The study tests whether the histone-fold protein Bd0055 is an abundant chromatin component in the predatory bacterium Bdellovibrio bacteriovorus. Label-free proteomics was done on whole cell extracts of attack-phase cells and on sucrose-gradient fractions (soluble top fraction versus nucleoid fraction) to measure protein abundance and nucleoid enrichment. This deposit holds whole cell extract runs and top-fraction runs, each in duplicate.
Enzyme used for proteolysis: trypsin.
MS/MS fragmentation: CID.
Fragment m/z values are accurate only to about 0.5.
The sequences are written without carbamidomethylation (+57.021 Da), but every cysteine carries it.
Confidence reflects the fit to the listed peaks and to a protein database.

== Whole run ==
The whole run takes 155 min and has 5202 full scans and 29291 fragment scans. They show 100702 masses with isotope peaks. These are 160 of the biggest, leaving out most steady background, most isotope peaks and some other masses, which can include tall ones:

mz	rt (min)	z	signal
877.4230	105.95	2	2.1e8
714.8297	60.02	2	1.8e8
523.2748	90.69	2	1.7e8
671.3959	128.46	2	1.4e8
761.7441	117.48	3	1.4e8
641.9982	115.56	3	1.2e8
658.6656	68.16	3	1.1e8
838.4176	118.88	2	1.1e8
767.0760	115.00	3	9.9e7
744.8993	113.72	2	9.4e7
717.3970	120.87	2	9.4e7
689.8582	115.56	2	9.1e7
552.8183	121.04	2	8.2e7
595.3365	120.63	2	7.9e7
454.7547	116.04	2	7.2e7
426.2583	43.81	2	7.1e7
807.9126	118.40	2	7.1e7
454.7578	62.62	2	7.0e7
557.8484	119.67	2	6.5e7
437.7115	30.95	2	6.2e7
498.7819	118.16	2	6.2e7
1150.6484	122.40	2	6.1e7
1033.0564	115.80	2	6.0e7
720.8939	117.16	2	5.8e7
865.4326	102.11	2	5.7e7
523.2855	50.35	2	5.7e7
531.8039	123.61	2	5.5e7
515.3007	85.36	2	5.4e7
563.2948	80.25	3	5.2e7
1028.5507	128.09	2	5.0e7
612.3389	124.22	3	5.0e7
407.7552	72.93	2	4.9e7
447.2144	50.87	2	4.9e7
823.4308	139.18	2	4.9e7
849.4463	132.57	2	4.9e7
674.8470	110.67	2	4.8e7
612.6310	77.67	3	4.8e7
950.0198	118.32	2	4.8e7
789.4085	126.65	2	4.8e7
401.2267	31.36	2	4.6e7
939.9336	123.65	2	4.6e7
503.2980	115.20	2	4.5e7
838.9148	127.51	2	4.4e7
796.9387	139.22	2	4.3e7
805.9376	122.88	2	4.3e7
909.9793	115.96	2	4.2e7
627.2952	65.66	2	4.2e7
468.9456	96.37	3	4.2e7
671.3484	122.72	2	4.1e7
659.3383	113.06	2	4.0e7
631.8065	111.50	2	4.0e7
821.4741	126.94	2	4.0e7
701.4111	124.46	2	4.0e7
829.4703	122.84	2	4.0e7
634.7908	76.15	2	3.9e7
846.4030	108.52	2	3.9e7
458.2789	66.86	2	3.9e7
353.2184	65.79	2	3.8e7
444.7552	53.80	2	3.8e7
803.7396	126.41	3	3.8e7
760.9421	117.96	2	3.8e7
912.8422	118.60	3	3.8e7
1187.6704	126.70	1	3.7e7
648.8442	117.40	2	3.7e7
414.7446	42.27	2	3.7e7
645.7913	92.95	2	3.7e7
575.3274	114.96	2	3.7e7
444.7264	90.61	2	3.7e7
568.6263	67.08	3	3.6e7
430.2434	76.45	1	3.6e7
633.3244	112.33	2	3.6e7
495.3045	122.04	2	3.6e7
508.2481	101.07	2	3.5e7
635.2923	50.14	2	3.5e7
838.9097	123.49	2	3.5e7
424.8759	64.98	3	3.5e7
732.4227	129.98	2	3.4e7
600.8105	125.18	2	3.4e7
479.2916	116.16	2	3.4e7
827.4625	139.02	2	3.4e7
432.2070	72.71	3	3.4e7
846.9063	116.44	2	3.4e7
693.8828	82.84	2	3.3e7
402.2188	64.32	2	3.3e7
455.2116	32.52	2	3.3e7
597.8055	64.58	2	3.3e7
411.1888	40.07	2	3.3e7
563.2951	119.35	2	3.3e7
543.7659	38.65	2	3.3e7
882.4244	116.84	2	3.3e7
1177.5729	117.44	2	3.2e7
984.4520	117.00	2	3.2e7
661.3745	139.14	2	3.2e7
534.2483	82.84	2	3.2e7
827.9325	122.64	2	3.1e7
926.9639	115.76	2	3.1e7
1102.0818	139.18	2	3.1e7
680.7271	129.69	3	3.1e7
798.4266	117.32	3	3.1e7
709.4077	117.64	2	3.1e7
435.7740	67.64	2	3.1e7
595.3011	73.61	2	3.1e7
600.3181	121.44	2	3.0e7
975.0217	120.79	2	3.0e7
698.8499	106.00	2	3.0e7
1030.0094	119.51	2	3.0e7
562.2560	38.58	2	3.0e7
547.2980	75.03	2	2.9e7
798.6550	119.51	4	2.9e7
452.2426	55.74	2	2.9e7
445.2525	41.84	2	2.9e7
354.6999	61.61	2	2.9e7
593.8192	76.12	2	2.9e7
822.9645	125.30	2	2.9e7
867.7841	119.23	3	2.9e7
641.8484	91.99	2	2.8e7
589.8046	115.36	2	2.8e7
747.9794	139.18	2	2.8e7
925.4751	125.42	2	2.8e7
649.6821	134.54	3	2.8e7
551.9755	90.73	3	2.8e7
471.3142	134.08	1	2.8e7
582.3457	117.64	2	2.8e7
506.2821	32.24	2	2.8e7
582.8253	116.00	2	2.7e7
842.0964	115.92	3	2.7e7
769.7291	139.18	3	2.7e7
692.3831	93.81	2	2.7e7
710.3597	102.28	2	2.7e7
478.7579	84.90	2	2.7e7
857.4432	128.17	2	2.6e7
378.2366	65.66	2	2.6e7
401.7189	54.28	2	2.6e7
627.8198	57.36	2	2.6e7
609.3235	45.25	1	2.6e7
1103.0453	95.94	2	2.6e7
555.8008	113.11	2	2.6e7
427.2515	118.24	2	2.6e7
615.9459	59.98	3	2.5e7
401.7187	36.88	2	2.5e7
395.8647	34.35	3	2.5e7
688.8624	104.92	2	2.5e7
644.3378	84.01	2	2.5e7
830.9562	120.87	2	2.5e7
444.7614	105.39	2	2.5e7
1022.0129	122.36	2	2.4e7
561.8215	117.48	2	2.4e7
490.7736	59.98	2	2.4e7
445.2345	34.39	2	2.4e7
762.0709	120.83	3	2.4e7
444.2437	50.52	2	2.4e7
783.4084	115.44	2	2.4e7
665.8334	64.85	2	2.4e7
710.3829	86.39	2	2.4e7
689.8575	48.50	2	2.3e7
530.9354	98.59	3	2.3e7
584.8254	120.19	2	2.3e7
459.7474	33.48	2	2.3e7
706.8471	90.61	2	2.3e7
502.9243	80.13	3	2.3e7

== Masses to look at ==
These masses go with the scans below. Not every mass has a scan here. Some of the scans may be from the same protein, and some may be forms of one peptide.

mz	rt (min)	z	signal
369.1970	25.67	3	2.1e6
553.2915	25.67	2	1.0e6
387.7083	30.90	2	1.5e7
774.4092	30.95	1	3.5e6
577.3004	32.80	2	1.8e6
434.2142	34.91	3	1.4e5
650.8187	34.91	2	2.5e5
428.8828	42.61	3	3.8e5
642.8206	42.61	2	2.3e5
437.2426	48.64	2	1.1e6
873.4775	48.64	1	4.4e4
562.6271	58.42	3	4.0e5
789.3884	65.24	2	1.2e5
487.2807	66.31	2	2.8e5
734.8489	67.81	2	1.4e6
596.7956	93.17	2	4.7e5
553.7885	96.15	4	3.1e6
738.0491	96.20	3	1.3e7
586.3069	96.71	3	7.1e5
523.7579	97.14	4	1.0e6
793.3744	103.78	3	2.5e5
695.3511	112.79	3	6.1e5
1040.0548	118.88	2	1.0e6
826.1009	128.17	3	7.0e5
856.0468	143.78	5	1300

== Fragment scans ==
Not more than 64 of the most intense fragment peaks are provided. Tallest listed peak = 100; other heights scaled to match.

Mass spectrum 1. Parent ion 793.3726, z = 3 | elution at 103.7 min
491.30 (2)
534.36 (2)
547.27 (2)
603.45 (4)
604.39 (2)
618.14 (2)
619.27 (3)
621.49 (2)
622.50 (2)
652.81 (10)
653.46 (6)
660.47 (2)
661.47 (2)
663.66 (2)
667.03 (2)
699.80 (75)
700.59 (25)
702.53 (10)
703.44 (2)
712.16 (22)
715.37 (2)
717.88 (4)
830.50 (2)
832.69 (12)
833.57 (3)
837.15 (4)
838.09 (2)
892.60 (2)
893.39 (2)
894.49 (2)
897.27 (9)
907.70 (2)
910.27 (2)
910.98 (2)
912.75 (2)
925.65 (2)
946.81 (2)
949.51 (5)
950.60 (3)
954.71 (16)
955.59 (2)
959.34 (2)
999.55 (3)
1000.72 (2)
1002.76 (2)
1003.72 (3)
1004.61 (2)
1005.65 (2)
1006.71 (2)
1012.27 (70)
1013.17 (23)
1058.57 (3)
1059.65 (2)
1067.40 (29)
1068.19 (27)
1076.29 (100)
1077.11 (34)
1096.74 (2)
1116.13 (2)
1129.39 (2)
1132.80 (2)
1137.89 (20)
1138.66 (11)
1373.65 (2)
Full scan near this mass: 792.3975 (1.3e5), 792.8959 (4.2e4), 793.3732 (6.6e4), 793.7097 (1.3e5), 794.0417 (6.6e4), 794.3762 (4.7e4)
Top hit: NLQDDEFLVVENDREQAESK
Probability: 99%
From: Putative tRNA/rRNA methyltransferase (trmH, Q6MMA4)
Assignments:
491.30 (2) <?>
534.36 (2) <?>
547.27 (2) <?>
603.45 (4) <y10 2+>
604.39 (2) <?>
618.14 (2) <?>
619.27 (3) <?>
621.49 (2) <?>
622.50 (2) <?>
652.81 (10) <y11 2+>
653.46 (6) <?>
660.47 (2) <?>
661.47 (2) <?>
663.66 (2) <?>
667.03 (2) <?>
699.80 (75) <b12-H2O 2+>
700.59 (25) <?>
702.53 (10) <y12 2+>
703.44 (2) <?>
712.16 (22) <?>
715.37 (2) <b6>
717.88 (4) <y18 3+>
830.50 (2) <?>
832.69 (12) <y14 2+>
833.57 (3) <?>
837.15 (4) <?>
838.09 (2) <?>
892.60 (2) <?>
893.39 (2) <?>
894.49 (2) <?>
897.27 (9) <y15 2+>
907.70 (2) <?>
910.27 (2) <?>
910.98 (2) <?>
912.75 (2) <?>
925.65 (2) <?>
946.81 (2) <?>
949.51 (5) <?>
950.60 (3) <?>
954.71 (16) <y16 2+>
955.59 (2) <?>
959.34 (2) <?>
999.55 (3) <b17-H2O 2+>
1000.72 (2) <?>
1002.76 (2) <?>
1003.72 (3) <?>
1004.61 (2) <?>
1005.65 (2) <?>
1006.71 (2) <?>
1012.27 (70) <y17 2+>
1013.17 (23) <?>
1058.57 (3) <y9-H2O>
1059.65 (2) <y9-H2O isotope>
1067.40 (29) <y18-H2O 2+ or y18-NH3 2+>
1068.19 (27) <?>
1076.29 (100) <y18 2+ or y9>
1077.11 (34) <?>
1096.74 (2) <?>
1116.13 (2) <?>
1129.39 (2) <?>
1132.80 (2) <?>
1137.89 (20) <?>
1138.66 (11) <?>
1373.65 (2) <?>

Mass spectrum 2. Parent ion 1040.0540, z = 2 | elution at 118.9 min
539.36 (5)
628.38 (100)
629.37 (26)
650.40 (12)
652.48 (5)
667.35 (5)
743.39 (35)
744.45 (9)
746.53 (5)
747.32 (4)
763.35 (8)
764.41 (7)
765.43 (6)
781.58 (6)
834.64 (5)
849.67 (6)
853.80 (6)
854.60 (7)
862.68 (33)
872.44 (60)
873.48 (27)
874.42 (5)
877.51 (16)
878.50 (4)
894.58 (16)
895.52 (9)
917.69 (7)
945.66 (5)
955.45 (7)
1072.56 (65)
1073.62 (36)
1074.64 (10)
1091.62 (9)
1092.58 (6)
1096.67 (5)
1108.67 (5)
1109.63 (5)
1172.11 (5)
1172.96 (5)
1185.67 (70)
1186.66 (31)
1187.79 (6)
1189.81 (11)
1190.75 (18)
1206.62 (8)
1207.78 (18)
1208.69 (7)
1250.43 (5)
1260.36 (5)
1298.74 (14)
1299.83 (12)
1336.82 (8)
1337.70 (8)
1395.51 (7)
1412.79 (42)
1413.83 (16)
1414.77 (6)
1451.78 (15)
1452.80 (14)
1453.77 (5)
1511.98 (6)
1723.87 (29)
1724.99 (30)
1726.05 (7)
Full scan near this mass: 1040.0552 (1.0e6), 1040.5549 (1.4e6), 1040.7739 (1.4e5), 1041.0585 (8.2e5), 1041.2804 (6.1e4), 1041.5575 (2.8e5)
Top hit: LNKPDVNILTVEDPVEQR
Probability: 99%
From: a variant or close relative of protein-secreting ATPase (Bd1596, Q6MMN0)
Assignments:
539.36 (5) <?>
628.38 (100) <y5>
629.37 (26) <y5 isotope>
650.40 (12) <b6-NH3>
652.48 (5) <?>
667.35 (5) <b6>
743.39 (35) <y6>
744.45 (9) <y6 isotope>
746.53 (5) <?>
747.32 (4) <?>
763.35 (8) <b7-H2O>
764.41 (7) <?>
765.43 (6) <?>
781.58 (6) <b7>
834.64 (5) <?>
849.67 (6) <?>
853.80 (6) <?>
854.60 (7) <?>
862.68 (33) <y15 2+>
872.44 (60) <y7>
873.48 (27) <y7 isotope>
874.42 (5) <?>
877.51 (16) <b8-NH3>
878.50 (4) <b8-NH3 isotope>
894.58 (16) <b8>
895.52 (9) <b8 isotope>
917.69 (7) <?>
945.66 (5) <?>
955.45 (7) <?>
1072.56 (65) <y9>
1073.62 (36) <y9 isotope>
1074.64 (10) <?>
1091.62 (9) <b10-NH3>
1092.58 (6) <b10-NH3 isotope>
1096.67 (5) <?>
1108.67 (5) <b10>
1109.63 (5) <?>
1172.11 (5) <?>
1172.96 (5) <?>
1185.67 (70) <y10>
1186.66 (31) <y10 isotope>
1187.79 (6) <?>
1189.81 (11) <b11-H2O>
1190.75 (18) <b11-NH3>
1206.62 (8) <?>
1207.78 (18) <b11>
1208.69 (7) <b11 isotope>
1250.43 (5) <?>
1260.36 (5) <?>
1298.74 (14) <y11>
1299.83 (12) <y11 isotope>
1336.82 (8) <b12>
1337.70 (8) <b12 isotope>
1395.51 (7) <?>
1412.79 (42) <y12>
1413.83 (16) <y12 isotope>
1414.77 (6) <?>
1451.78 (15) <b13>
1452.80 (14) <b13 isotope>
1453.77 (5) <?>
1511.98 (6) <y13>
1723.87 (29) <y15>
1724.99 (30) <y15 isotope>
1726.05 (7) <?>

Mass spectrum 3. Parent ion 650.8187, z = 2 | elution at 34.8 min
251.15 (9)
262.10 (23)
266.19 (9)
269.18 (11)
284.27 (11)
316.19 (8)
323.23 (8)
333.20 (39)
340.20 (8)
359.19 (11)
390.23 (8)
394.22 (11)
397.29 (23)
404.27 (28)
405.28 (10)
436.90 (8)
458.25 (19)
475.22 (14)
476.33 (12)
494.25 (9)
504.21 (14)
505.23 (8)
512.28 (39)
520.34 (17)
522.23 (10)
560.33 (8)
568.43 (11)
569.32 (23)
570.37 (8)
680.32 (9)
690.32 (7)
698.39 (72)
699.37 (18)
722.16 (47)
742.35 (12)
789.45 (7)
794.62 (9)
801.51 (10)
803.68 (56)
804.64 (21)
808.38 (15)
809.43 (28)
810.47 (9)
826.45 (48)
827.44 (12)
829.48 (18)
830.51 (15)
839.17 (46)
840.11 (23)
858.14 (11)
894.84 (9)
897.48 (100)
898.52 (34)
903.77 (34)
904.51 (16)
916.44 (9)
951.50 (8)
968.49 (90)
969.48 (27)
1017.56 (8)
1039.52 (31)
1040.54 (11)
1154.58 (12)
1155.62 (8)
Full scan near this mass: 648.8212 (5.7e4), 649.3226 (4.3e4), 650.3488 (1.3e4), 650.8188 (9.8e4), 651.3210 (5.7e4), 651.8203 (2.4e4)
Top hit: M[+15.9949]NAAAQSVDIHK
Probability: 99%
From: Signal transduction protein (Bd1971, Q6MLN6)
Assignments:
251.15 (9) <?>
262.10 (23) <b2>
266.19 (9) <y2-H2O>
269.18 (11) <?>
284.27 (11) <y2>
316.19 (8) <b3-NH3>
323.23 (8) <?>
333.20 (39) <b3>
340.20 (8) <?>
359.19 (11) <?>
390.23 (8) <?>
394.22 (11) <?>
397.29 (23) <y3>
404.27 (28) <b4>
405.28 (10) <b4 isotope>
436.90 (8) <?>
458.25 (19) <b5-NH3>
475.22 (14) <b5>
476.33 (12) <?>
494.25 (9) <y4-H2O>
504.21 (14) <?>
505.23 (8) <?>
512.28 (39) <y4>
520.34 (17) <y10 2+>
522.23 (10) <?>
560.33 (8) <?>
568.43 (11) <?>
569.32 (23) <?>
570.37 (8) <?>
680.32 (9) <?>
690.32 (7) <b7>
698.39 (72) <y6>
699.37 (18) <y6 isotope>
722.16 (47) <?>
742.35 (12) <?>
789.45 (7) <b8>
794.62 (9) <?>
801.51 (10) <?>
803.68 (56) <?>
804.64 (21) <?>
808.38 (15) <?>
809.43 (28) <y7-NH3>
810.47 (9) <y7-NH3 isotope>
826.45 (48) <y7>
827.44 (12) <y7 isotope>
829.48 (18) <?>
830.51 (15) <?>
839.17 (46) <?>
840.11 (23) <?>
858.14 (11) <?>
894.84 (9) <?>
897.48 (100) <y8>
898.52 (34) <y8 isotope>
903.77 (34) <?>
904.51 (16) <b9>
916.44 (9) <?>
951.50 (8) <y9-NH3>
968.49 (90) <y9>
969.48 (27) <y9 isotope>
1017.56 (8) <b10>
1039.52 (31) <y10>
1040.54 (11) <y10 isotope>
1154.58 (12) <b11>
1155.62 (8) <b11 isotope>

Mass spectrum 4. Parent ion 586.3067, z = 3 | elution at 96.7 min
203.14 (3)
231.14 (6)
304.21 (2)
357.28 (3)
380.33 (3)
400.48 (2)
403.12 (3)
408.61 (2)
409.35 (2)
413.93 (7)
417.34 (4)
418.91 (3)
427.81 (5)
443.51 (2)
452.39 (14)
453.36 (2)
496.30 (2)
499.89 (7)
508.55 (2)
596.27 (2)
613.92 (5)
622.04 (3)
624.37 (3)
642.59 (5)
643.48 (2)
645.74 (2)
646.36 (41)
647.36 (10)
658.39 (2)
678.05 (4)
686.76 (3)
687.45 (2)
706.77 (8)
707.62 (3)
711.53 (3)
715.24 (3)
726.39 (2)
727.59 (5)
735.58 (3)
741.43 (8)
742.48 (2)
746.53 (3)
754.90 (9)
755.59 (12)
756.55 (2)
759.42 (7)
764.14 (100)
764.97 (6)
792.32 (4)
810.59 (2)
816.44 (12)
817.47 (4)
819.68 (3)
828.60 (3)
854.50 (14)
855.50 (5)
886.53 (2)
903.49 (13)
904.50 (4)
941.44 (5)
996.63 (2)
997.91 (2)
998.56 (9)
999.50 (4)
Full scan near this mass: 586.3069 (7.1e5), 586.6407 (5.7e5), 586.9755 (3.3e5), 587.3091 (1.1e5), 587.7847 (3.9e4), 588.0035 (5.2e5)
Top hit: TEGDKPILSGIDNLER
Probability: 99%
From: Adventurous gliding motility protein X (aglX, Q6MRA9)
Assignments:
203.14 (3) <a2>
231.14 (6) <b2>
304.21 (2) <y2>
357.28 (3) <?>
380.33 (3) <?>
400.48 (2) <?>
403.12 (3) <b4>
408.61 (2) <?>
409.35 (2) <?>
413.93 (7) <?>
417.34 (4) <y3>
418.91 (3) <?>
427.81 (5) <b8 2+>
443.51 (2) <?>
452.39 (14) <y8 2+>
453.36 (2) <?>
496.30 (2) <?>
499.89 (7) <?>
508.55 (2) <?>
596.27 (2) <?>
613.92 (5) <?>
622.04 (3) <?>
624.37 (3) <?>
642.59 (5) <?>
643.48 (2) <?>
645.74 (2) <?>
646.36 (41) <y5>
647.36 (10) <y5 isotope>
658.39 (2) <?>
678.05 (4) <y12 2+>
686.76 (3) <?>
687.45 (2) <?>
706.77 (8) <?>
707.62 (3) <?>
711.53 (3) <?>
715.24 (3) <?>
726.39 (2) <?>
727.59 (5) <b14 2+>
735.58 (3) <y13 2+>
741.43 (8) <b7>
742.48 (2) <?>
746.53 (3) <?>
754.90 (9) <y14-H2O 2+>
755.59 (12) <?>
756.55 (2) <?>
759.42 (7) <y6>
764.14 (100) <y14 2+>
764.97 (6) <?>
792.32 (4) <?>
810.59 (2) <?>
816.44 (12) <y7>
817.47 (4) <y7 isotope>
819.68 (3) <?>
828.60 (3) <y15 2+>
854.50 (14) <b8>
855.50 (5) <b8 isotope>
886.53 (2) <?>
903.49 (13) <y8>
904.50 (4) <y8 isotope>
941.44 (5) <b9>
996.63 (2) <?>
997.91 (2) <?>
998.56 (9) <b10>
999.50 (4) <?>

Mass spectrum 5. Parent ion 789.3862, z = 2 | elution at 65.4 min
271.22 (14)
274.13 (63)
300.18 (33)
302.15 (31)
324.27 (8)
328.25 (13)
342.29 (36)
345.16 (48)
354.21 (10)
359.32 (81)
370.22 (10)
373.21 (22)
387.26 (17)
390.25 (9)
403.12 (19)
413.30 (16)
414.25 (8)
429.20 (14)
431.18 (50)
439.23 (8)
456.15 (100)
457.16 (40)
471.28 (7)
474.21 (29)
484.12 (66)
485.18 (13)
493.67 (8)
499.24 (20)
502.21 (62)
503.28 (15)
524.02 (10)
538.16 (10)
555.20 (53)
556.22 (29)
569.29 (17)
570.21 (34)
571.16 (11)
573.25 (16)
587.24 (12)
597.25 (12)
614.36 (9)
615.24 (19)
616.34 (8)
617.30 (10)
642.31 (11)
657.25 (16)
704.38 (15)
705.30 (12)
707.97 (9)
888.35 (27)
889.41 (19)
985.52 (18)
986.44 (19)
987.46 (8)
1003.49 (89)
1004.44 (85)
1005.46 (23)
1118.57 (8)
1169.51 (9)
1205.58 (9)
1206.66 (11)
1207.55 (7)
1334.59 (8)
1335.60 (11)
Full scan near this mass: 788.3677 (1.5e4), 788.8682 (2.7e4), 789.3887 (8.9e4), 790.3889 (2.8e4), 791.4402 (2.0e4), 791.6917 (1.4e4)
Top hit: no confident match

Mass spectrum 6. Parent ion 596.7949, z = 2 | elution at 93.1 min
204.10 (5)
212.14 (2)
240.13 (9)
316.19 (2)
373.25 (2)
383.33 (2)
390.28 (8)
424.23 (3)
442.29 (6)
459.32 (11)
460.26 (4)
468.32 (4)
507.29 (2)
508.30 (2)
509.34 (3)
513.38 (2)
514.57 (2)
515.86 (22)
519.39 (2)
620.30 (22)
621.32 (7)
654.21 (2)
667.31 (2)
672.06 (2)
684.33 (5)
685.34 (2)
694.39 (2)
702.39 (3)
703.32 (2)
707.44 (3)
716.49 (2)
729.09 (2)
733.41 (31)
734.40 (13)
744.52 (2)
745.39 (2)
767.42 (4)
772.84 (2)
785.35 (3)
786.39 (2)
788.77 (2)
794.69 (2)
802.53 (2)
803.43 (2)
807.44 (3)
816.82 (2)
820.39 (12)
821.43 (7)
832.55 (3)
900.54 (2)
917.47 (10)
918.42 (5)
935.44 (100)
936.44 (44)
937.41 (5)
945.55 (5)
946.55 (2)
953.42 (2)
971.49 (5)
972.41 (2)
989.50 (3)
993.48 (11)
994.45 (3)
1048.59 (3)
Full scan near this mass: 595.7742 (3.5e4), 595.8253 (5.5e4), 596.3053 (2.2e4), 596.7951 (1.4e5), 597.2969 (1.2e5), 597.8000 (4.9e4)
Top hit: GSIN[+0.9840]SLETWGK
Probability: 98%
From: Small ribosomal subunit protein bS6 (rpsF, Q6MRP3)
Assignments:
204.10 (5) <y2>
212.14 (2) <?>
240.13 (9) <b3-H2O>
316.19 (2) <?>
373.25 (2) <?>
383.33 (2) <?>
390.28 (8) <y3>
424.23 (3) <?>
442.29 (6) <b5-H2O>
459.32 (11) <y8-H2O 2+>
460.26 (4) <?>
468.32 (4) <y8 2+>
507.29 (2) <?>
508.30 (2) <?>
509.34 (3) <?>
513.38 (2) <?>
514.57 (2) <?>
515.86 (22) <y9-H2O 2+>
519.39 (2) <?>
620.30 (22) <y5>
621.32 (7) <y5 isotope>
654.21 (2) <?>
667.31 (2) <?>
672.06 (2) <?>
684.33 (5) <b7-H2O>
685.34 (2) <?>
694.39 (2) <?>
702.39 (3) <b7>
703.32 (2) <?>
707.44 (3) <?>
716.49 (2) <?>
729.09 (2) <?>
733.41 (31) <y6>
734.40 (13) <y6 isotope>
744.52 (2) <?>
745.39 (2) <?>
767.42 (4) <?>
772.84 (2) <?>
785.35 (3) <b8-H2O>
786.39 (2) <?>
788.77 (2) <?>
794.69 (2) <?>
802.53 (2) <?>
803.43 (2) <?>
807.44 (3) <?>
816.82 (2) <?>
820.39 (12) <y7>
821.43 (7) <y7 isotope>
832.55 (3) <?>
900.54 (2) <?>
917.47 (10) <y8-H2O>
918.42 (5) <?>
935.44 (100) <y8>
936.44 (44) <y8 isotope>
937.41 (5) <?>
945.55 (5) <?>
946.55 (2) <?>
953.42 (2) <?>
971.49 (5) <b9-H2O>
972.41 (2) <?>
989.50 (3) <b9>
993.48 (11) <?>
994.45 (3) <?>
1048.59 (3) <y9>

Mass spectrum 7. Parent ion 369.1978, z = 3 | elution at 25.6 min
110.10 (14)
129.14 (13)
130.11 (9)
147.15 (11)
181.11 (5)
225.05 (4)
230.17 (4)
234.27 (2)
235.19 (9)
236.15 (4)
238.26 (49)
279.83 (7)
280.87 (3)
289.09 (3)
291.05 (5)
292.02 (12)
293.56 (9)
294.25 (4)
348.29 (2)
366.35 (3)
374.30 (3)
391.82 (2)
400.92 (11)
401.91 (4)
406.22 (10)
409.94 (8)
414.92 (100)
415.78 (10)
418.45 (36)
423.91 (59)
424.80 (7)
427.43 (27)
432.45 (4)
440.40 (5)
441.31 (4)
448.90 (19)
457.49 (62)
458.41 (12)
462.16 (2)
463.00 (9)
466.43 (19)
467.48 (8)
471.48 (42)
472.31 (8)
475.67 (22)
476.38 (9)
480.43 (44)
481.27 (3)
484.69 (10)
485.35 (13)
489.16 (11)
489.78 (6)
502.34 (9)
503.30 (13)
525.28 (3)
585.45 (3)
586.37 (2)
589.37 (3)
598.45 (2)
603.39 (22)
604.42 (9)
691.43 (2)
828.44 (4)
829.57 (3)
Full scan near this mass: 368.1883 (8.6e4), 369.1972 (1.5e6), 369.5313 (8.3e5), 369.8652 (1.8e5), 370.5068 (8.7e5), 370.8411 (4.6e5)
Top hit: HDLHTQNIK
Probability: 99%
From: Signal transduction protein (Bd1971, Q6MLN6)
Assignments:
110.10 (14) <H immonium>
129.14 (13) <y1-H2O>
130.11 (9) <?>
147.15 (11) <y1>
181.11 (5) <?>
225.05 (4) <a2>
230.17 (4) <?>
234.27 (2) <?>
235.19 (9) <b2-H2O>
236.15 (4) <?>
238.26 (49) <?>
279.83 (7) <?>
280.87 (3) <?>
289.09 (3) <?>
291.05 (5) <?>
292.02 (12) <?>
293.56 (9) <?>
294.25 (4) <?>
348.29 (2) <b3-H2O>
366.35 (3) <b3>
374.30 (3) <y3>
391.82 (2) <?>
400.92 (11) <?>
401.91 (4) <?>
406.22 (10) <?>
409.94 (8) <?>
414.92 (100) <b7-H2O 2+>
415.78 (10) <?>
418.45 (36) <y7-H2O 2+>
423.91 (59) <b7 2+>
424.80 (7) <?>
427.43 (27) <y7 2+>
432.45 (4) <?>
440.40 (5) <?>
441.31 (4) <?>
448.90 (19) <?>
457.49 (62) <?>
458.41 (12) <?>
462.16 (2) <?>
463.00 (9) <?>
466.43 (19) <?>
467.48 (8) <?>
471.48 (42) <b8-H2O 2+>
472.31 (8) <?>
475.67 (22) <?>
476.38 (9) <?>
480.43 (44) <b8 2+>
481.27 (3) <?>
484.69 (10) <y8 2+>
485.35 (13) <?>
489.16 (11) <?>
489.78 (6) <?>
502.34 (9) <y4>
503.30 (13) <b4>
525.28 (3) <?>
585.45 (3) <?>
586.37 (2) <?>
589.37 (3) <?>
598.45 (2) <?>
603.39 (22) <y5>
604.42 (9) <?>
691.43 (2) <?>
828.44 (4) <b7-H2O>
829.57 (3) <b7-H2O isotope>

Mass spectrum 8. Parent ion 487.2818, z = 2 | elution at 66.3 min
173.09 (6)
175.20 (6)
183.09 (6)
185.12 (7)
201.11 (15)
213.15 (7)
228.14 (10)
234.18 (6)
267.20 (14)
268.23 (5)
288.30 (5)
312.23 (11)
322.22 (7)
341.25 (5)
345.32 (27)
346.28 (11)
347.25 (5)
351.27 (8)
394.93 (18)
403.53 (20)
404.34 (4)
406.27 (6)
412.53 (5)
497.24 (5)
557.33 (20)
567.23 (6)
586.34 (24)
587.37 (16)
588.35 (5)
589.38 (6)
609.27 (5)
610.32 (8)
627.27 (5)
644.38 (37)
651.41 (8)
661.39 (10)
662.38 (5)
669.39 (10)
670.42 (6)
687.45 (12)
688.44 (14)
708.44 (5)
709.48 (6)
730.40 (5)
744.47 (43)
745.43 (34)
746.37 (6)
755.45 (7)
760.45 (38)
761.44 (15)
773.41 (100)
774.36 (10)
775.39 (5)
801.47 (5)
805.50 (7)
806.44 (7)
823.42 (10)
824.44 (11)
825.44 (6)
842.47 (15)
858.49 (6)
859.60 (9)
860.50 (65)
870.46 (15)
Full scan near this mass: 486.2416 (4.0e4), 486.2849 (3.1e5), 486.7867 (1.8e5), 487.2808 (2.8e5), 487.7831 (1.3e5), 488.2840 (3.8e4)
Top hit: ISESPLLSK
Probability: 95%
From: Adventurous gliding motility protein X (aglX, Q6MRA9)
Assignments:
173.09 (6) <a2>
175.20 (6) <?>
183.09 (6) <b2-H2O>
185.12 (7) <?>
201.11 (15) <b2>
213.15 (7) <?>
228.14 (10) <?>
234.18 (6) <y2>
267.20 (14) <?>
268.23 (5) <?>
288.30 (5) <?>
312.23 (11) <b3-H2O>
322.22 (7) <?>
341.25 (5) <?>
345.32 (27) <?>
346.28 (11) <?>
347.25 (5) <y3>
351.27 (8) <?>
394.93 (18) <?>
403.53 (20) <?>
404.34 (4) <?>
406.27 (6) <?>
412.53 (5) <?>
497.24 (5) <?>
557.33 (20) <y5>
567.23 (6) <?>
586.34 (24) <?>
587.37 (16) <?>
588.35 (5) <?>
589.38 (6) <?>
609.27 (5) <b6-H2O>
610.32 (8) <?>
627.27 (5) <b6>
644.38 (37) <y6>
651.41 (8) <?>
661.39 (10) <?>
662.38 (5) <?>
669.39 (10) <?>
670.42 (6) <?>
687.45 (12) <?>
688.44 (14) <?>
708.44 (5) <?>
709.48 (6) <?>
730.40 (5) <?>
744.47 (43) <?>
745.43 (34) <?>
746.37 (6) <?>
755.45 (7) <y7-H2O>
760.45 (38) <?>
761.44 (15) <?>
773.41 (100) <y7>
774.36 (10) <y7 isotope>
775.39 (5) <?>
801.47 (5) <?>
805.50 (7) <?>
806.44 (7) <?>
823.42 (10) <?>
824.44 (11) <?>
825.44 (6) <?>
842.47 (15) <y8-H2O>
858.49 (6) <?>
859.60 (9) <?>
860.50 (65) <y8>
870.46 (15) <?>

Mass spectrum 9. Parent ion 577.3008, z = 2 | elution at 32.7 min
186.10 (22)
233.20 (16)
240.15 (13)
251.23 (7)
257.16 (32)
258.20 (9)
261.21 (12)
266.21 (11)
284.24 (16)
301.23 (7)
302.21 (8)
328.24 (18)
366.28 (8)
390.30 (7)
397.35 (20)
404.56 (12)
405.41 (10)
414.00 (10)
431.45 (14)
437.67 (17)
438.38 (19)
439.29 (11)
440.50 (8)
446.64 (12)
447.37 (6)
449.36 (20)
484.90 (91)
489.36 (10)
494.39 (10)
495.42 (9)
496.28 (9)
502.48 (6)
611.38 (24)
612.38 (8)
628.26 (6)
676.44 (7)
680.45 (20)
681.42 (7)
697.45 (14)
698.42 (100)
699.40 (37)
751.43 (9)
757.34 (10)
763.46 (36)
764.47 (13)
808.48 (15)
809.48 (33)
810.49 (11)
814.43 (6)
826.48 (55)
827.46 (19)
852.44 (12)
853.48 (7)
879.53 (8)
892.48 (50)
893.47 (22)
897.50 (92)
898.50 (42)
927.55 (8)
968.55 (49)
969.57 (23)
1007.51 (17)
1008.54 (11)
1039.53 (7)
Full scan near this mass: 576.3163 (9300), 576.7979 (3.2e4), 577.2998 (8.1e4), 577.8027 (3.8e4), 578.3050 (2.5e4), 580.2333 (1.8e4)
Compared with scan 3, this peptide measures about 147.04 Da lighter. The peaks in common include that scan's y2, y3, y6, y7, y8, y9 and y10. Shifted by that mass: scan 3's b3 to 186.10 (b2 here), b4 to 257.16 (b3 here), b5 to 328.24 (b4 here), b9 to 757.34 (b8 here), b11 to 1007.51 (b10 here).
Top hit: NAAAQSVDIHK
Probability: 99%
From: Signal transduction protein (Bd1971, Q6MLN6)
Assignments:
186.10 (22) <b2>
233.20 (16) <?>
240.15 (13) <b3-NH3>
251.23 (7) <?>
257.16 (32) <b3>
258.20 (9) <?>
261.21 (12) <?>
266.21 (11) <y2-H2O>
284.24 (16) <y2>
301.23 (7) <?>
302.21 (8) <?>
328.24 (18) <b4>
366.28 (8) <?>
390.30 (7) <?>
397.35 (20) <y3>
404.56 (12) <?>
405.41 (10) <?>
414.00 (10) <y7 2+>
431.45 (14) <?>
437.67 (17) <?>
438.38 (19) <?>
439.29 (11) <?>
440.50 (8) <?>
446.64 (12) <?>
447.37 (6) <?>
449.36 (20) <y8 2+>
484.90 (91) <y9 2+>
489.36 (10) <?>
494.39 (10) <y4-H2O>
495.42 (9) <?>
496.28 (9) <?>
502.48 (6) <?>
611.38 (24) <y5>
612.38 (8) <y5 isotope>
628.26 (6) <?>
676.44 (7) <?>
680.45 (20) <y6-H2O>
681.42 (7) <?>
697.45 (14) <?>
698.42 (100) <y6>
699.40 (37) <y6 isotope>
751.43 (9) <?>
757.34 (10) <b8>
763.46 (36) <?>
764.47 (13) <?>
808.48 (15) <y7-H2O>
809.48 (33) <y7-NH3>
810.49 (11) <y7-NH3 isotope>
814.43 (6) <?>
826.48 (55) <y7>
827.46 (19) <y7 isotope>
852.44 (12) <b9-H2O>
853.48 (7) <?>
879.53 (8) <y8-H2O>
892.48 (50) <?>
893.47 (22) <?>
897.50 (92) <y8>
898.50 (42) <y8 isotope>
927.55 (8) <?>
968.55 (49) <y9>
969.57 (23) <y9 isotope>
1007.51 (17) <b10>
1008.54 (11) <b10 isotope>
1039.53 (7) <y10>

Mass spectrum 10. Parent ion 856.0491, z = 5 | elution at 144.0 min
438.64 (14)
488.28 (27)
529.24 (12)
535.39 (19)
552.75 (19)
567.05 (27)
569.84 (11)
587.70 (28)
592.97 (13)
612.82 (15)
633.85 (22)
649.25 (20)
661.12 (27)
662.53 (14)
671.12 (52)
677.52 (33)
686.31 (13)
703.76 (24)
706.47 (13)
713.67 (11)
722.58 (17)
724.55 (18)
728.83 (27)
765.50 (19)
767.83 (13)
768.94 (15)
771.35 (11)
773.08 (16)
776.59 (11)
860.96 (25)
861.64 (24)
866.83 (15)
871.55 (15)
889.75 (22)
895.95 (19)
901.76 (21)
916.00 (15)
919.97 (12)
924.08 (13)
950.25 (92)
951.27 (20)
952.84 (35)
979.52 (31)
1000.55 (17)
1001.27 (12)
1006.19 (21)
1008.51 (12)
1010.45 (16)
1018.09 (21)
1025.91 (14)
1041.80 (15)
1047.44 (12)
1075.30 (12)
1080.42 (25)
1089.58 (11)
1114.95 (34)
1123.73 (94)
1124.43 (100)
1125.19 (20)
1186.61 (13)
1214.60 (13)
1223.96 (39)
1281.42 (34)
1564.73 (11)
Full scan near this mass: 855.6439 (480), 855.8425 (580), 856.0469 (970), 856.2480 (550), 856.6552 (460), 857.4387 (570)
Top hit: unidentified

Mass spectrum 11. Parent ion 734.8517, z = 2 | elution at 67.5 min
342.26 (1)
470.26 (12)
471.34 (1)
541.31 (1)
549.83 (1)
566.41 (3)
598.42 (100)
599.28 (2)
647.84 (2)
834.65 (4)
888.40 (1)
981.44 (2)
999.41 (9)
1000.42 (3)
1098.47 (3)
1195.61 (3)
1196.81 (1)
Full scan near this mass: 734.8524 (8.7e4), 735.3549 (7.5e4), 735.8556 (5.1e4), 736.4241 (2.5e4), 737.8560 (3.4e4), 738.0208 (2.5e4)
Top hit: DSAPPLM[+15.9949]EAAPPEK
Probability: 90%
From: J domain-containing protein (Bd1136, Q6MNU7)
Assignments:
342.26 (1) <?>
470.26 (12) <y4>
471.34 (1) <y4 isotope>
541.31 (1) <y5>
549.83 (1) <?>
566.41 (3) <?>
598.42 (100) <y11 2+>
599.28 (2) <?>
647.84 (2) <?>
834.65 (4) <?>
888.40 (1) <y8>
981.44 (2) <b10-H2O>
999.41 (9) <b10>
1000.42 (3) <b10 isotope>
1098.47 (3) <y10>
1195.61 (3) <y11>
1196.81 (1) <y11 isotope>

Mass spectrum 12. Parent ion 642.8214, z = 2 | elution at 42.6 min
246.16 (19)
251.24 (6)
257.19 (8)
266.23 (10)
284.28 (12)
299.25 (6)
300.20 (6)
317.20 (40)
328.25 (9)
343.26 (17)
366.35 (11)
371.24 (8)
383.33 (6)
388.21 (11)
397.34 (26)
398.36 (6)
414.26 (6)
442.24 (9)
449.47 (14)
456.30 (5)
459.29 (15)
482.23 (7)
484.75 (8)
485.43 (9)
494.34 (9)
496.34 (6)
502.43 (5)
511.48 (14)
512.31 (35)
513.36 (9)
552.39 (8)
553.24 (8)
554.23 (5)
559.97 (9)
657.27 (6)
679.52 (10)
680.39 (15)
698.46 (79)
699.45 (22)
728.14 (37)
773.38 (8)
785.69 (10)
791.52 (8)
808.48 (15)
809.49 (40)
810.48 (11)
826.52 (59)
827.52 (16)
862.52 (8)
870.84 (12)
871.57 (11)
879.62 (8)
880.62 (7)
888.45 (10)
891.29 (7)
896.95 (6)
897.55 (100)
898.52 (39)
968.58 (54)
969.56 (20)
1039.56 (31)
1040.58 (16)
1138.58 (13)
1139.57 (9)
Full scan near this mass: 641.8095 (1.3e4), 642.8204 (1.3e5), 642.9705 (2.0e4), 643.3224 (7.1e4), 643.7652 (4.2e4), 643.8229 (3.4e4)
Relative to scan 3, the neutral mass is about 15.99 Da lighter. The peaks in common include that scan's y2, y3, y4, y6, y7, y8, y9 and y10. Shifted by that mass: that scan's b2 to 246.16, b3 to 317.20, b4 to 388.21, b5 to 459.29, b8 to 773.38.
Top hit: MNAAAQSVDIHK
Probability: 99%
From: Signal transduction protein (Bd1971, Q6MLN6)
Assignments:
246.16 (19) <b2>
251.24 (6) <?>
257.19 (8) <?>
266.23 (10) <y2-H2O>
284.28 (12) <y2>
299.25 (6) <b3-H2O>
300.20 (6) <?>
317.20 (40) <b3>
328.25 (9) <?>
343.26 (17) <?>
366.35 (11) <?>
371.24 (8) <b4-NH3>
383.33 (6) <?>
388.21 (11) <b4>
397.34 (26) <y3>
398.36 (6) <y3 isotope>
414.26 (6) <?>
442.24 (9) <b5-NH3>
449.47 (14) <y8 2+>
456.30 (5) <?>
459.29 (15) <b5>
482.23 (7) <?>
484.75 (8) <y9 2+>
485.43 (9) <?>
494.34 (9) <y4-H2O>
496.34 (6) <?>
502.43 (5) <?>
511.48 (14) <y10-H2O 2+>
512.31 (35) <y4>
513.36 (9) <y4 isotope>
552.39 (8) <?>
553.24 (8) <?>
554.23 (5) <?>
559.97 (9) <?>
657.27 (6) <b7-NH3>
679.52 (10) <?>
680.39 (15) <y6-H2O>
698.46 (79) <y6>
699.45 (22) <y6 isotope>
728.14 (37) <?>
773.38 (8) <b8>
785.69 (10) <?>
791.52 (8) <?>
808.48 (15) <y7-H2O>
809.49 (40) <y7-NH3>
810.48 (11) <y7-NH3 isotope>
826.52 (59) <y7>
827.52 (16) <y7 isotope>
862.52 (8) <?>
870.84 (12) <?>
871.57 (11) <?>
879.62 (8) <y8-H2O>
880.62 (7) <?>
888.45 (10) <b9>
891.29 (7) <?>
896.95 (6) <?>
897.55 (100) <y8>
898.52 (39) <y8 isotope>
968.58 (54) <y9>
969.56 (20) <y9 isotope>
1039.56 (31) <y10>
1040.58 (16) <y10 isotope>
1138.58 (13) <b11>
1139.57 (9) <b11 isotope>

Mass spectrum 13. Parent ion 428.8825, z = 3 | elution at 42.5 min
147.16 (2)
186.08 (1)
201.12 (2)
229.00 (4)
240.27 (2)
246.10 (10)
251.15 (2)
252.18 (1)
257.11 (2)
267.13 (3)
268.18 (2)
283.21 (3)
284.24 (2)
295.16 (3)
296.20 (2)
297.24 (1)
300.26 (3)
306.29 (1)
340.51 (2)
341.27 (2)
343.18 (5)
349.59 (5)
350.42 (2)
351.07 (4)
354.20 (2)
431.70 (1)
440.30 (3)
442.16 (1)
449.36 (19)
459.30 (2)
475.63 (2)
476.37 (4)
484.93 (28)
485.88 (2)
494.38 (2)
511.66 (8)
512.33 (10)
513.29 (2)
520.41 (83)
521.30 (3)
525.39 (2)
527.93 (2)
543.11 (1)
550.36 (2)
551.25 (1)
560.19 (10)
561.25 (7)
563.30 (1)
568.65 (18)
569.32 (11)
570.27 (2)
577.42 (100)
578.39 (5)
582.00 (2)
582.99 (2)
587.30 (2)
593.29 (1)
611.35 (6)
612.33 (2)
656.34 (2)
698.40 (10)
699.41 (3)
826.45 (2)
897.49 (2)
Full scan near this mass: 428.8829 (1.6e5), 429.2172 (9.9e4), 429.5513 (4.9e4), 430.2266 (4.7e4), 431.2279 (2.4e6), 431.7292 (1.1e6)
The same neutral mass as scan 12, at another charge and at about the same time. Recurring here: that scan's b2, y4, y6, y7, y8, y8 2+ and y9 2+.
Top hit: MNAAAQSVDIHK
Probability: 99%
From: Signal transduction protein (Bd1971, Q6MLN6)
Assignments:
147.16 (2) <?>
186.08 (1) <?>
201.12 (2) <?>
229.00 (4) <b2-NH3>
240.27 (2) <?>
246.10 (10) <b2>
251.15 (2) <?>
252.18 (1) <?>
257.11 (2) <?>
267.13 (3) <y2-NH3>
268.18 (2) <?>
283.21 (3) <?>
284.24 (2) <?>
295.16 (3) <?>
296.20 (2) <?>
297.24 (1) <?>
300.26 (3) <?>
306.29 (1) <?>
340.51 (2) <?>
341.27 (2) <?>
343.18 (5) <?>
349.59 (5) <?>
350.42 (2) <?>
351.07 (4) <?>
354.20 (2) <?>
431.70 (1) <?>
440.30 (3) <?>
442.16 (1) <?>
449.36 (19) <y8 2+>
459.30 (2) <?>
475.63 (2) <?>
476.37 (4) <?>
484.93 (28) <y9 2+>
485.88 (2) <?>
494.38 (2) <y4-H2O>
511.66 (8) <y10-H2O 2+ or y10-NH3 2+>
512.33 (10) <y4>
513.29 (2) <y4 isotope>
520.41 (83) <y10 2+>
521.30 (3) <?>
525.39 (2) <?>
527.93 (2) <?>
543.11 (1) <?>
550.36 (2) <?>
551.25 (1) <?>
560.19 (10) <?>
561.25 (7) <?>
563.30 (1) <?>
568.65 (18) <y11-H2O 2+ or y11-NH3 2+>
569.32 (11) <?>
570.27 (2) <?>
577.42 (100) <y11 2+>
578.39 (5) <?>
582.00 (2) <?>
582.99 (2) <?>
587.30 (2) <?>
593.29 (1) <?>
611.35 (6) <y5>
612.33 (2) <y5 isotope>
656.34 (2) <?>
698.40 (10) <y6>
699.41 (3) <y6 isotope>
826.45 (2) <y7>
897.49 (2) <y8>

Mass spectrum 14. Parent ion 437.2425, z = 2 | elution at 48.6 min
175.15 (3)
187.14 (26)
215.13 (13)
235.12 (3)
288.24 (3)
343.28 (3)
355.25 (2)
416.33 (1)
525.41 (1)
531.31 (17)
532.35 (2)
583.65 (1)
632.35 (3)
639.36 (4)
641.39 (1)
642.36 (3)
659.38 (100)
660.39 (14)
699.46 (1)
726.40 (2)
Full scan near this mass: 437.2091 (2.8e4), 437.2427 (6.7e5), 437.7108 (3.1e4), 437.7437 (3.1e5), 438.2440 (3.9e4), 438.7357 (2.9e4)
Top hit: TIQDQLR
Probability: 99%
From: Signal transduction protein (Bd1971, Q6MLN6)
Assignments:
175.15 (3) <y1>
187.14 (26) <a2>
215.13 (13) <b2>
235.12 (3) <?>
288.24 (3) <y2>
343.28 (3) <b3>
355.25 (2) <?>
416.33 (1) <y3>
525.41 (1) <?>
531.31 (17) <y4>
532.35 (2) <y4 isotope>
583.65 (1) <?>
632.35 (3) <?>
639.36 (4) <?>
641.39 (1) <y5-H2O>
642.36 (3) <y5-NH3>
659.38 (100) <y5>
660.39 (14) <y5 isotope>
699.46 (1) <b6>
726.40 (2) <?>

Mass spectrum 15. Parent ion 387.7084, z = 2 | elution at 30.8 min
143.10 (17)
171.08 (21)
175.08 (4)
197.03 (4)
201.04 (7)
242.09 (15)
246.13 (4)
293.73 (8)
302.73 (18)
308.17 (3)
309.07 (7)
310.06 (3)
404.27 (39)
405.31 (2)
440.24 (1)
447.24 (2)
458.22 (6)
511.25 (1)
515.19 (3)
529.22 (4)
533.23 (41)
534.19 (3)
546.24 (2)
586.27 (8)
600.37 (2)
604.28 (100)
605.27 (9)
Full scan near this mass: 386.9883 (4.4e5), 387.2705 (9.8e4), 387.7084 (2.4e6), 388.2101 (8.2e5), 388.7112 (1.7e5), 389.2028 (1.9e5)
Top hit: GLAESAAR
Probability: 99%
From: Small ribosomal subunit protein bS6 (rpsF, Q6MRP3)
Assignments:
143.10 (17) <a2>
171.08 (21) <b2>
175.08 (4) <y1>
197.03 (4) <?>
201.04 (7) <?>
242.09 (15) <b3>
246.13 (4) <y2>
293.73 (8) <?>
302.73 (18) <y6 2+>
308.17 (3) <?>
309.07 (7) <?>
310.06 (3) <?>
404.27 (39) <y4>
405.31 (2) <y4 isotope>
440.24 (1) <b5-H2O>
447.24 (2) <?>
458.22 (6) <b5>
511.25 (1) <b6-H2O>
515.19 (3) <y5-H2O>
529.22 (4) <b6>
533.23 (41) <y5>
534.19 (3) <y5 isotope>
546.24 (2) <?>
586.27 (8) <y6-H2O>
600.37 (2) <b7>
604.28 (100) <y6>
605.27 (9) <y6 isotope>

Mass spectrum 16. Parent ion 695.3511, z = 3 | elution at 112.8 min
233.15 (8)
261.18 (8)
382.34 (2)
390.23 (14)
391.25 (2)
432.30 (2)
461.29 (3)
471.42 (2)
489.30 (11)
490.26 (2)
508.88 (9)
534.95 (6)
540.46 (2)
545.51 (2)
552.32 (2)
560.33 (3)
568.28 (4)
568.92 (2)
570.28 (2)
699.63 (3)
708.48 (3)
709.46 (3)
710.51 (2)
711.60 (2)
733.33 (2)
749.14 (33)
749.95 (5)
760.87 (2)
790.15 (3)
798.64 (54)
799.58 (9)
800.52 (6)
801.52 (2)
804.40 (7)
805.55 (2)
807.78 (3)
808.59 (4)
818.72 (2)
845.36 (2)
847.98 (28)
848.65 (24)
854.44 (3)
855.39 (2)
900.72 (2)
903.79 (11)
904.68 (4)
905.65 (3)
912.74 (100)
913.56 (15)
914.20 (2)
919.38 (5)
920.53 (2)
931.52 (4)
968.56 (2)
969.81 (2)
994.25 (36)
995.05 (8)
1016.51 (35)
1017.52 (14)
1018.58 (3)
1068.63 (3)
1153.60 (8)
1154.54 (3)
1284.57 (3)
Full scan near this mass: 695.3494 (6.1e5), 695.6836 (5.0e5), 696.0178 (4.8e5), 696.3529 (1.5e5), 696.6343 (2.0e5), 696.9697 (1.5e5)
Top hit: PYEVVVLMHPDASLEEQK
Probability: 99%
From: Small ribosomal subunit protein bS6 (rpsF, Q6MRP3)
Assignments:
233.15 (8) <a2>
261.18 (8) <b2>
382.34 (2) <?>
390.23 (14) <b3>
391.25 (2) <b3 isotope>
432.30 (2) <?>
461.29 (3) <?>
471.42 (2) <?>
489.30 (11) <b4>
490.26 (2) <b4 isotope>
508.88 (9) <y9 2+>
534.95 (6) <b9 2+>
540.46 (2) <?>
545.51 (2) <?>
552.32 (2) <?>
560.33 (3) <?>
568.28 (4) <y10-H2O 2+>
568.92 (2) <?>
570.28 (2) <b5-H2O>
699.63 (3) <y12 2+>
708.48 (3) <?>
709.46 (3) <?>
710.51 (2) <?>
711.60 (2) <?>
733.33 (2) <y6>
749.14 (33) <y13 2+>
749.95 (5) <?>
760.87 (2) <?>
790.15 (3) <?>
798.64 (54) <y14 2+>
799.58 (9) <?>
800.52 (6) <b7>
801.52 (2) <b7 isotope>
804.40 (7) <y7>
805.55 (2) <y7 isotope>
807.78 (3) <?>
808.59 (4) <?>
818.72 (2) <?>
845.36 (2) <?>
847.98 (28) <y15 2+>
848.65 (24) <?>
854.44 (3) <?>
855.39 (2) <?>
900.72 (2) <?>
903.79 (11) <y16-H2O 2+>
904.68 (4) <?>
905.65 (3) <?>
912.74 (100) <y16 2+>
913.56 (15) <?>
914.20 (2) <?>
919.38 (5) <y8>
920.53 (2) <y8 isotope>
931.52 (4) <b8>
968.56 (2) <?>
969.81 (2) <?>
994.25 (36) <y17 2+>
995.05 (8) <?>
1016.51 (35) <y9>
1017.52 (14) <y9 isotope>
1018.58 (3) <?>
1068.63 (3) <b9>
1153.60 (8) <y10>
1154.54 (3) <y10 isotope>
1284.57 (3) <y11>

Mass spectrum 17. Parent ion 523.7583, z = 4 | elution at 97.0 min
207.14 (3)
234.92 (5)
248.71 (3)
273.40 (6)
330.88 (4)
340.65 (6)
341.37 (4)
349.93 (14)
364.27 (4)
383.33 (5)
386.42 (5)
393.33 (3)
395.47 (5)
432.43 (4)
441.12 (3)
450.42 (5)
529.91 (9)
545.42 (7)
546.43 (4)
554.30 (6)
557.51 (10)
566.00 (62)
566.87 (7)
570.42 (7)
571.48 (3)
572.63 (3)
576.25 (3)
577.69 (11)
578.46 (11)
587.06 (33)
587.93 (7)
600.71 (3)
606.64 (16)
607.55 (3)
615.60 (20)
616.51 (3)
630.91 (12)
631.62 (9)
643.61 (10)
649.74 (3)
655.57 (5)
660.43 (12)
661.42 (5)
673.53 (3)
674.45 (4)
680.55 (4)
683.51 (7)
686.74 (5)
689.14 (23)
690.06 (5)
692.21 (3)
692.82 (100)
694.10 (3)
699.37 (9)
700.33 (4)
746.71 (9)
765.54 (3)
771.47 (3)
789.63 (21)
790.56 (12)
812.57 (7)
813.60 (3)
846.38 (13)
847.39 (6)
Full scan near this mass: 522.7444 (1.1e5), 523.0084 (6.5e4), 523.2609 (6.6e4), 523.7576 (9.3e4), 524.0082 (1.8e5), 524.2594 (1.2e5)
Top hit: QFTHSDFVNNLEDLREK
Probability: 95%
From: Signal transduction protein (Bd1971, Q6MLN6)
Assignments:
207.14 (3) <?>
234.92 (5) <?>
248.71 (3) <?>
273.40 (6) <?>
330.88 (4) <?>
340.65 (6) <?>
341.37 (4) <?>
349.93 (14) <?>
364.27 (4) <?>
383.33 (5) <?>
386.42 (5) <?>
393.33 (3) <?>
395.47 (5) <?>
432.43 (4) <?>
441.12 (3) <?>
450.42 (5) <?>
529.91 (9) <b9-H2O 2+>
545.42 (7) <y4>
546.43 (4) <?>
554.30 (6) <?>
557.51 (10) <?>
566.00 (62) <y9 2+>
566.87 (7) <?>
570.42 (7) <?>
571.48 (3) <?>
572.63 (3) <?>
576.25 (3) <?>
577.69 (11) <?>
578.46 (11) <?>
587.06 (33) <b10-H2O 2+>
587.93 (7) <?>
600.71 (3) <?>
606.64 (16) <?>
607.55 (3) <?>
615.60 (20) <y10 2+>
616.51 (3) <?>
630.91 (12) <?>
631.62 (9) <?>
643.61 (10) <?>
649.74 (3) <?>
655.57 (5) <?>
660.43 (12) <y5>
661.42 (5) <y5 isotope>
673.53 (3) <?>
674.45 (4) <?>
680.55 (4) <?>
683.51 (7) <?>
686.74 (5) <?>
689.14 (23) <y11 2+>
690.06 (5) <?>
692.21 (3) <?>
692.82 (100) <?>
694.10 (3) <?>
699.37 (9) <b6-NH3>
700.33 (4) <b6-NH3 isotope>
746.71 (9) <y12 2+>
765.54 (3) <?>
771.47 (3) <y6-H2O>
789.63 (21) <y6>
790.56 (12) <y6 isotope>
812.57 (7) <?>
813.60 (3) <?>
846.38 (13) <b7-NH3>
847.39 (6) <b7-NH3 isotope>

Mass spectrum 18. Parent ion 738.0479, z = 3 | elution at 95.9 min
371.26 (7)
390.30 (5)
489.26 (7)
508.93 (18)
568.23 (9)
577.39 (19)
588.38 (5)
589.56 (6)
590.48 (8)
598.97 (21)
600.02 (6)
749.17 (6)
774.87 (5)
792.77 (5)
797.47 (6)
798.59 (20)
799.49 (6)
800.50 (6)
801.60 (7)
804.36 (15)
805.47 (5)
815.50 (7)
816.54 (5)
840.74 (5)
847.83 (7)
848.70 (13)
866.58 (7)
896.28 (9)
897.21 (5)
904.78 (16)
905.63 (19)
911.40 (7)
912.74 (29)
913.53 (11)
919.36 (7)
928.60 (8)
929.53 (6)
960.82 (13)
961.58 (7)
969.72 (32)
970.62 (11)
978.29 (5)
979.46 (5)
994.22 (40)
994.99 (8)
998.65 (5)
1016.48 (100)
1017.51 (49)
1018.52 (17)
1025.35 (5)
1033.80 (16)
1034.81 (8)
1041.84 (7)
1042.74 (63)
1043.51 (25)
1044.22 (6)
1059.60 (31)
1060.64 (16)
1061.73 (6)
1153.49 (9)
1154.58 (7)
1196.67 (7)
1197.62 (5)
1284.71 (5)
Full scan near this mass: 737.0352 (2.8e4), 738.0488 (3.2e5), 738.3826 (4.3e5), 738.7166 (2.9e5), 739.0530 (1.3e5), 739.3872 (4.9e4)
Relative to scan 16, this peptide measures about 128.09 Da heavier. Shared peaks include scan 16's y9, y9 2+, y10, y11, y14 2+, y15 2+, y16 2+ and y17 2+. Moved by the same mass, divided by the ion's charge: that scan's b7 to 928.60 (b8 here), b8 to 1059.60 (b9 here), b9 to 1196.67 (b10 here), b9 2+ to 598.97 (b10 2+ here).
Top hit: KPYEVVVLMHPDASLEEQK
Probability: 99%
From: Small ribosomal subunit protein bS6 (rpsF, Q6MRP3)
Assignments:
371.26 (7) <b3-H2O>
390.30 (5) <?>
489.26 (7) <?>
508.93 (18) <y9 2+>
568.23 (9) <y10-H2O 2+>
577.39 (19) <y10 2+>
588.38 (5) <?>
589.56 (6) <?>
590.48 (8) <?>
598.97 (21) <b10 2+>
600.02 (6) <?>
749.17 (6) <?>
774.87 (5) <?>
792.77 (5) <?>
797.47 (6) <b7-H2O>
798.59 (20) <y14 2+>
799.49 (6) <?>
800.50 (6) <?>
801.60 (7) <?>
804.36 (15) <y7>
805.47 (5) <y7 isotope>
815.50 (7) <b7>
816.54 (5) <?>
840.74 (5) <?>
847.83 (7) <y15 2+>
848.70 (13) <?>
866.58 (7) <?>
896.28 (9) <?>
897.21 (5) <?>
904.78 (16) <b16 2+>
905.63 (19) <?>
911.40 (7) <?>
912.74 (29) <y16 2+>
913.53 (11) <?>
919.36 (7) <y8>
928.60 (8) <b8>
929.53 (6) <b8 isotope>
960.82 (13) <b17-H2O 2+ or b17-NH3 2+>
961.58 (7) <?>
969.72 (32) <b17 2+>
970.62 (11) <?>
978.29 (5) <?>
979.46 (5) <?>
994.22 (40) <y17 2+>
994.99 (8) <?>
998.65 (5) <?>
1016.48 (100) <y9>
1017.51 (49) <y9 isotope>
1018.52 (17) <?>
1025.35 (5) <?>
1033.80 (16) <b18 2+ or y18-H2O 2+>
1034.81 (8) <?>
1041.84 (7) <?>
1042.74 (63) <y18 2+>
1043.51 (25) <?>
1044.22 (6) <?>
1059.60 (31) <b9>
1060.64 (16) <b9 isotope>
1061.73 (6) <?>
1153.49 (9) <y10>
1154.58 (7) <y10 isotope>
1196.67 (7) <b10>
1197.62 (5) <b10 isotope>
1284.71 (5) <y11>

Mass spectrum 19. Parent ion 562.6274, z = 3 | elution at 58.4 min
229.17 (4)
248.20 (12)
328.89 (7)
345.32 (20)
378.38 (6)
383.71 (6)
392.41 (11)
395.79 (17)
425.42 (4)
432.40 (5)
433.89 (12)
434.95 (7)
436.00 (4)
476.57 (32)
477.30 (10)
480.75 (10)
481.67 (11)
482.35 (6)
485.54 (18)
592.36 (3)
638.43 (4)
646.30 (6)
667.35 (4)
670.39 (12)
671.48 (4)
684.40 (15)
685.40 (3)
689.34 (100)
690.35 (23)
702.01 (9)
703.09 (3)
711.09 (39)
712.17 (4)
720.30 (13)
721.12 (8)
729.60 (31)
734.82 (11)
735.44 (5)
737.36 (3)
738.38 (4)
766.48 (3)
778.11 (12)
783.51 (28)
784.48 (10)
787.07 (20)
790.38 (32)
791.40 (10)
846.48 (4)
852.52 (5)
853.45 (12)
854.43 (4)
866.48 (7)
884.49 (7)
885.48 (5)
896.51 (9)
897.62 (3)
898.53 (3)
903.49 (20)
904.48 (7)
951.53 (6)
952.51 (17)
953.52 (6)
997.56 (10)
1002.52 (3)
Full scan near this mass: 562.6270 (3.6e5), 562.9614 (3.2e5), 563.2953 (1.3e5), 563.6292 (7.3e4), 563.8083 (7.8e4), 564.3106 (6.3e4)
Top hit: no reliable match

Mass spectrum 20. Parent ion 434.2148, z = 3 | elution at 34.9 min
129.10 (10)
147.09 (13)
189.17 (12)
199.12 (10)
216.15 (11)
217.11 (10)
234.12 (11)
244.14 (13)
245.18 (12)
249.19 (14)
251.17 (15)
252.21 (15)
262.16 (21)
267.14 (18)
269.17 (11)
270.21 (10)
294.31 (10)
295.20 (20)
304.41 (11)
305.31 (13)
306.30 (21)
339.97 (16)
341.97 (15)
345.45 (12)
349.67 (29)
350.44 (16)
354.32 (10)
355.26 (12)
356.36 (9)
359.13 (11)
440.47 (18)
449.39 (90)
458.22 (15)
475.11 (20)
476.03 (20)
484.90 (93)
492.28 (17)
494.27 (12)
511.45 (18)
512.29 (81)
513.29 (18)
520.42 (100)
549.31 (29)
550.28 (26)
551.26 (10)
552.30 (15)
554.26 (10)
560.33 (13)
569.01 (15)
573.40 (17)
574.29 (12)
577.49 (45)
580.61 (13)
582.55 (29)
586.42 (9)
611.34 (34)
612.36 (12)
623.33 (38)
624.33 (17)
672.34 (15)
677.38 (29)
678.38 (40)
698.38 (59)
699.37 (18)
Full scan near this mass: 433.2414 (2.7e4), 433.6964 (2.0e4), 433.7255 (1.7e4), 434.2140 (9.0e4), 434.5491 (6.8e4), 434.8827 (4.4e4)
Same neutral mass as scan 3, in a different charge state and at about the same time. The peaks in common include scan 3's b2, b5, y4, y6 and y10 2+.
Top hit: M[+15.9949]NAAAQSVDIHK
Probability: 99%
From: Signal transduction protein (Bd1971, Q6MLN6)
Assignments:
129.10 (10) <y1-H2O>
147.09 (13) <y1>
189.17 (12) <?>
199.12 (10) <?>
216.15 (11) <?>
217.11 (10) <?>
234.12 (11) <a2>
244.14 (13) <?>
245.18 (12) <?>
249.19 (14) <?>
251.17 (15) <?>
252.21 (15) <?>
262.16 (21) <b2>
267.14 (18) <y2-NH3>
269.17 (11) <?>
270.21 (10) <?>
294.31 (10) <?>
295.20 (20) <?>
304.41 (11) <?>
305.31 (13) <?>
306.30 (21) <?>
339.97 (16) <?>
341.97 (15) <?>
345.45 (12) <?>
349.67 (29) <y6 2+>
350.44 (16) <?>
354.32 (10) <?>
355.26 (12) <?>
356.36 (9) <?>
359.13 (11) <?>
440.47 (18) <?>
449.39 (90) <y8 2+>
458.22 (15) <?>
475.11 (20) <b5>
476.03 (20) <?>
484.90 (93) <y9 2+>
492.28 (17) <?>
494.27 (12) <y4-H2O>
511.45 (18) <?>
512.29 (81) <y4>
513.29 (18) <y4 isotope>
520.42 (100) <y10 2+>
549.31 (29) <?>
550.28 (26) <?>
551.26 (10) <?>
552.30 (15) <?>
554.26 (10) <?>
560.33 (13) <?>
569.01 (15) <?>
573.40 (17) <?>
574.29 (12) <?>
577.49 (45) <y11 2+>
580.61 (13) <?>
582.55 (29) <?>
586.42 (9) <?>
611.34 (34) <y5>
612.36 (12) <y5 isotope>
623.33 (38) <?>
624.33 (17) <?>
672.34 (15) <?>
677.38 (29) <?>
678.38 (40) <?>
698.38 (59) <y6>
699.37 (18) <y6 isotope>

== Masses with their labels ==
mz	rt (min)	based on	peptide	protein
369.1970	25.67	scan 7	HDLHTQNIK	Signal transduction protein (Q6MLN6)
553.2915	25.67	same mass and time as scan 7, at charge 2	HDLHTQNIK	Signal transduction protein (Q6MLN6)
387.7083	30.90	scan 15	GLAESAAR	rpsF
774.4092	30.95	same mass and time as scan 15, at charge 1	GLAESAAR	rpsF
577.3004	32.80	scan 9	NAAAQSVDIHK	Signal transduction protein (Q6MLN6)
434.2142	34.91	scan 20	M[+15.9949]NAAAQSVDIHK	Signal transduction protein (Q6MLN6)
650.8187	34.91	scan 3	M[+15.9949]NAAAQSVDIHK	Signal transduction protein (Q6MLN6)
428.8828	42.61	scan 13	MNAAAQSVDIHK	Signal transduction protein (Q6MLN6)
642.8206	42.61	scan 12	MNAAAQSVDIHK	Signal transduction protein (Q6MLN6)
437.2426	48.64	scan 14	TIQDQLR	Signal transduction protein (Q6MLN6)
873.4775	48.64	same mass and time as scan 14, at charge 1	TIQDQLR	Signal transduction protein (Q6MLN6)
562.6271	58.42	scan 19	unassigned	-
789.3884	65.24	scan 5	unassigned	-
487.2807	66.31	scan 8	ISESPLLSK	aglX
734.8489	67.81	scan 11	DSAPPLM[+15.9949]EAAPPEK	J domain-containing protein (Q6MNU7)
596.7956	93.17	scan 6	GSIN[+0.9840]SLETWGK	rpsF
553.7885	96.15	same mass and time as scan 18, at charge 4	KPYEVVVLMHPDASLEEQK	rpsF
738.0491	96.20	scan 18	KPYEVVVLMHPDASLEEQK	rpsF
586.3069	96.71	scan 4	TEGDKPILSGIDNLER	aglX
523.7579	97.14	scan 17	QFTHSDFVNNLEDLREK	Signal transduction protein (Q6MLN6)
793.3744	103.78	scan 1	NLQDDEFLVVENDREQAESK	trmH
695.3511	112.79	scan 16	PYEVVVLMHPDASLEEQK	rpsF
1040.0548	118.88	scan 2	LNKPDVNILTVEDPVEQR	a variant or close relative of protein-secreting ATPase (Q6MMN0)
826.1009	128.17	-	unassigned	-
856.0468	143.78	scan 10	unassigned	-

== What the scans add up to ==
- Scans 3, 7, 9, 12, 13, 14, 17 and 20: 5 peptides of Signal transduction protein (Bd1971, Q6MLN6). These scans cover residues 1-12, 223-229 and 250-275 of its 400 residues.
- Scans 4 and 8: 2 peptides of Adventurous gliding motility protein X (aglX, Q6MRA9). These scans cover residues 106-130 of its 245 residues.
- Scans 6, 15, 16 and 18: 4 peptides of Small ribosomal subunit protein bS6 (rpsF, Q6MRP3). These scans cover residues 8-26, 41-51 and 115-122 of its 152 residues.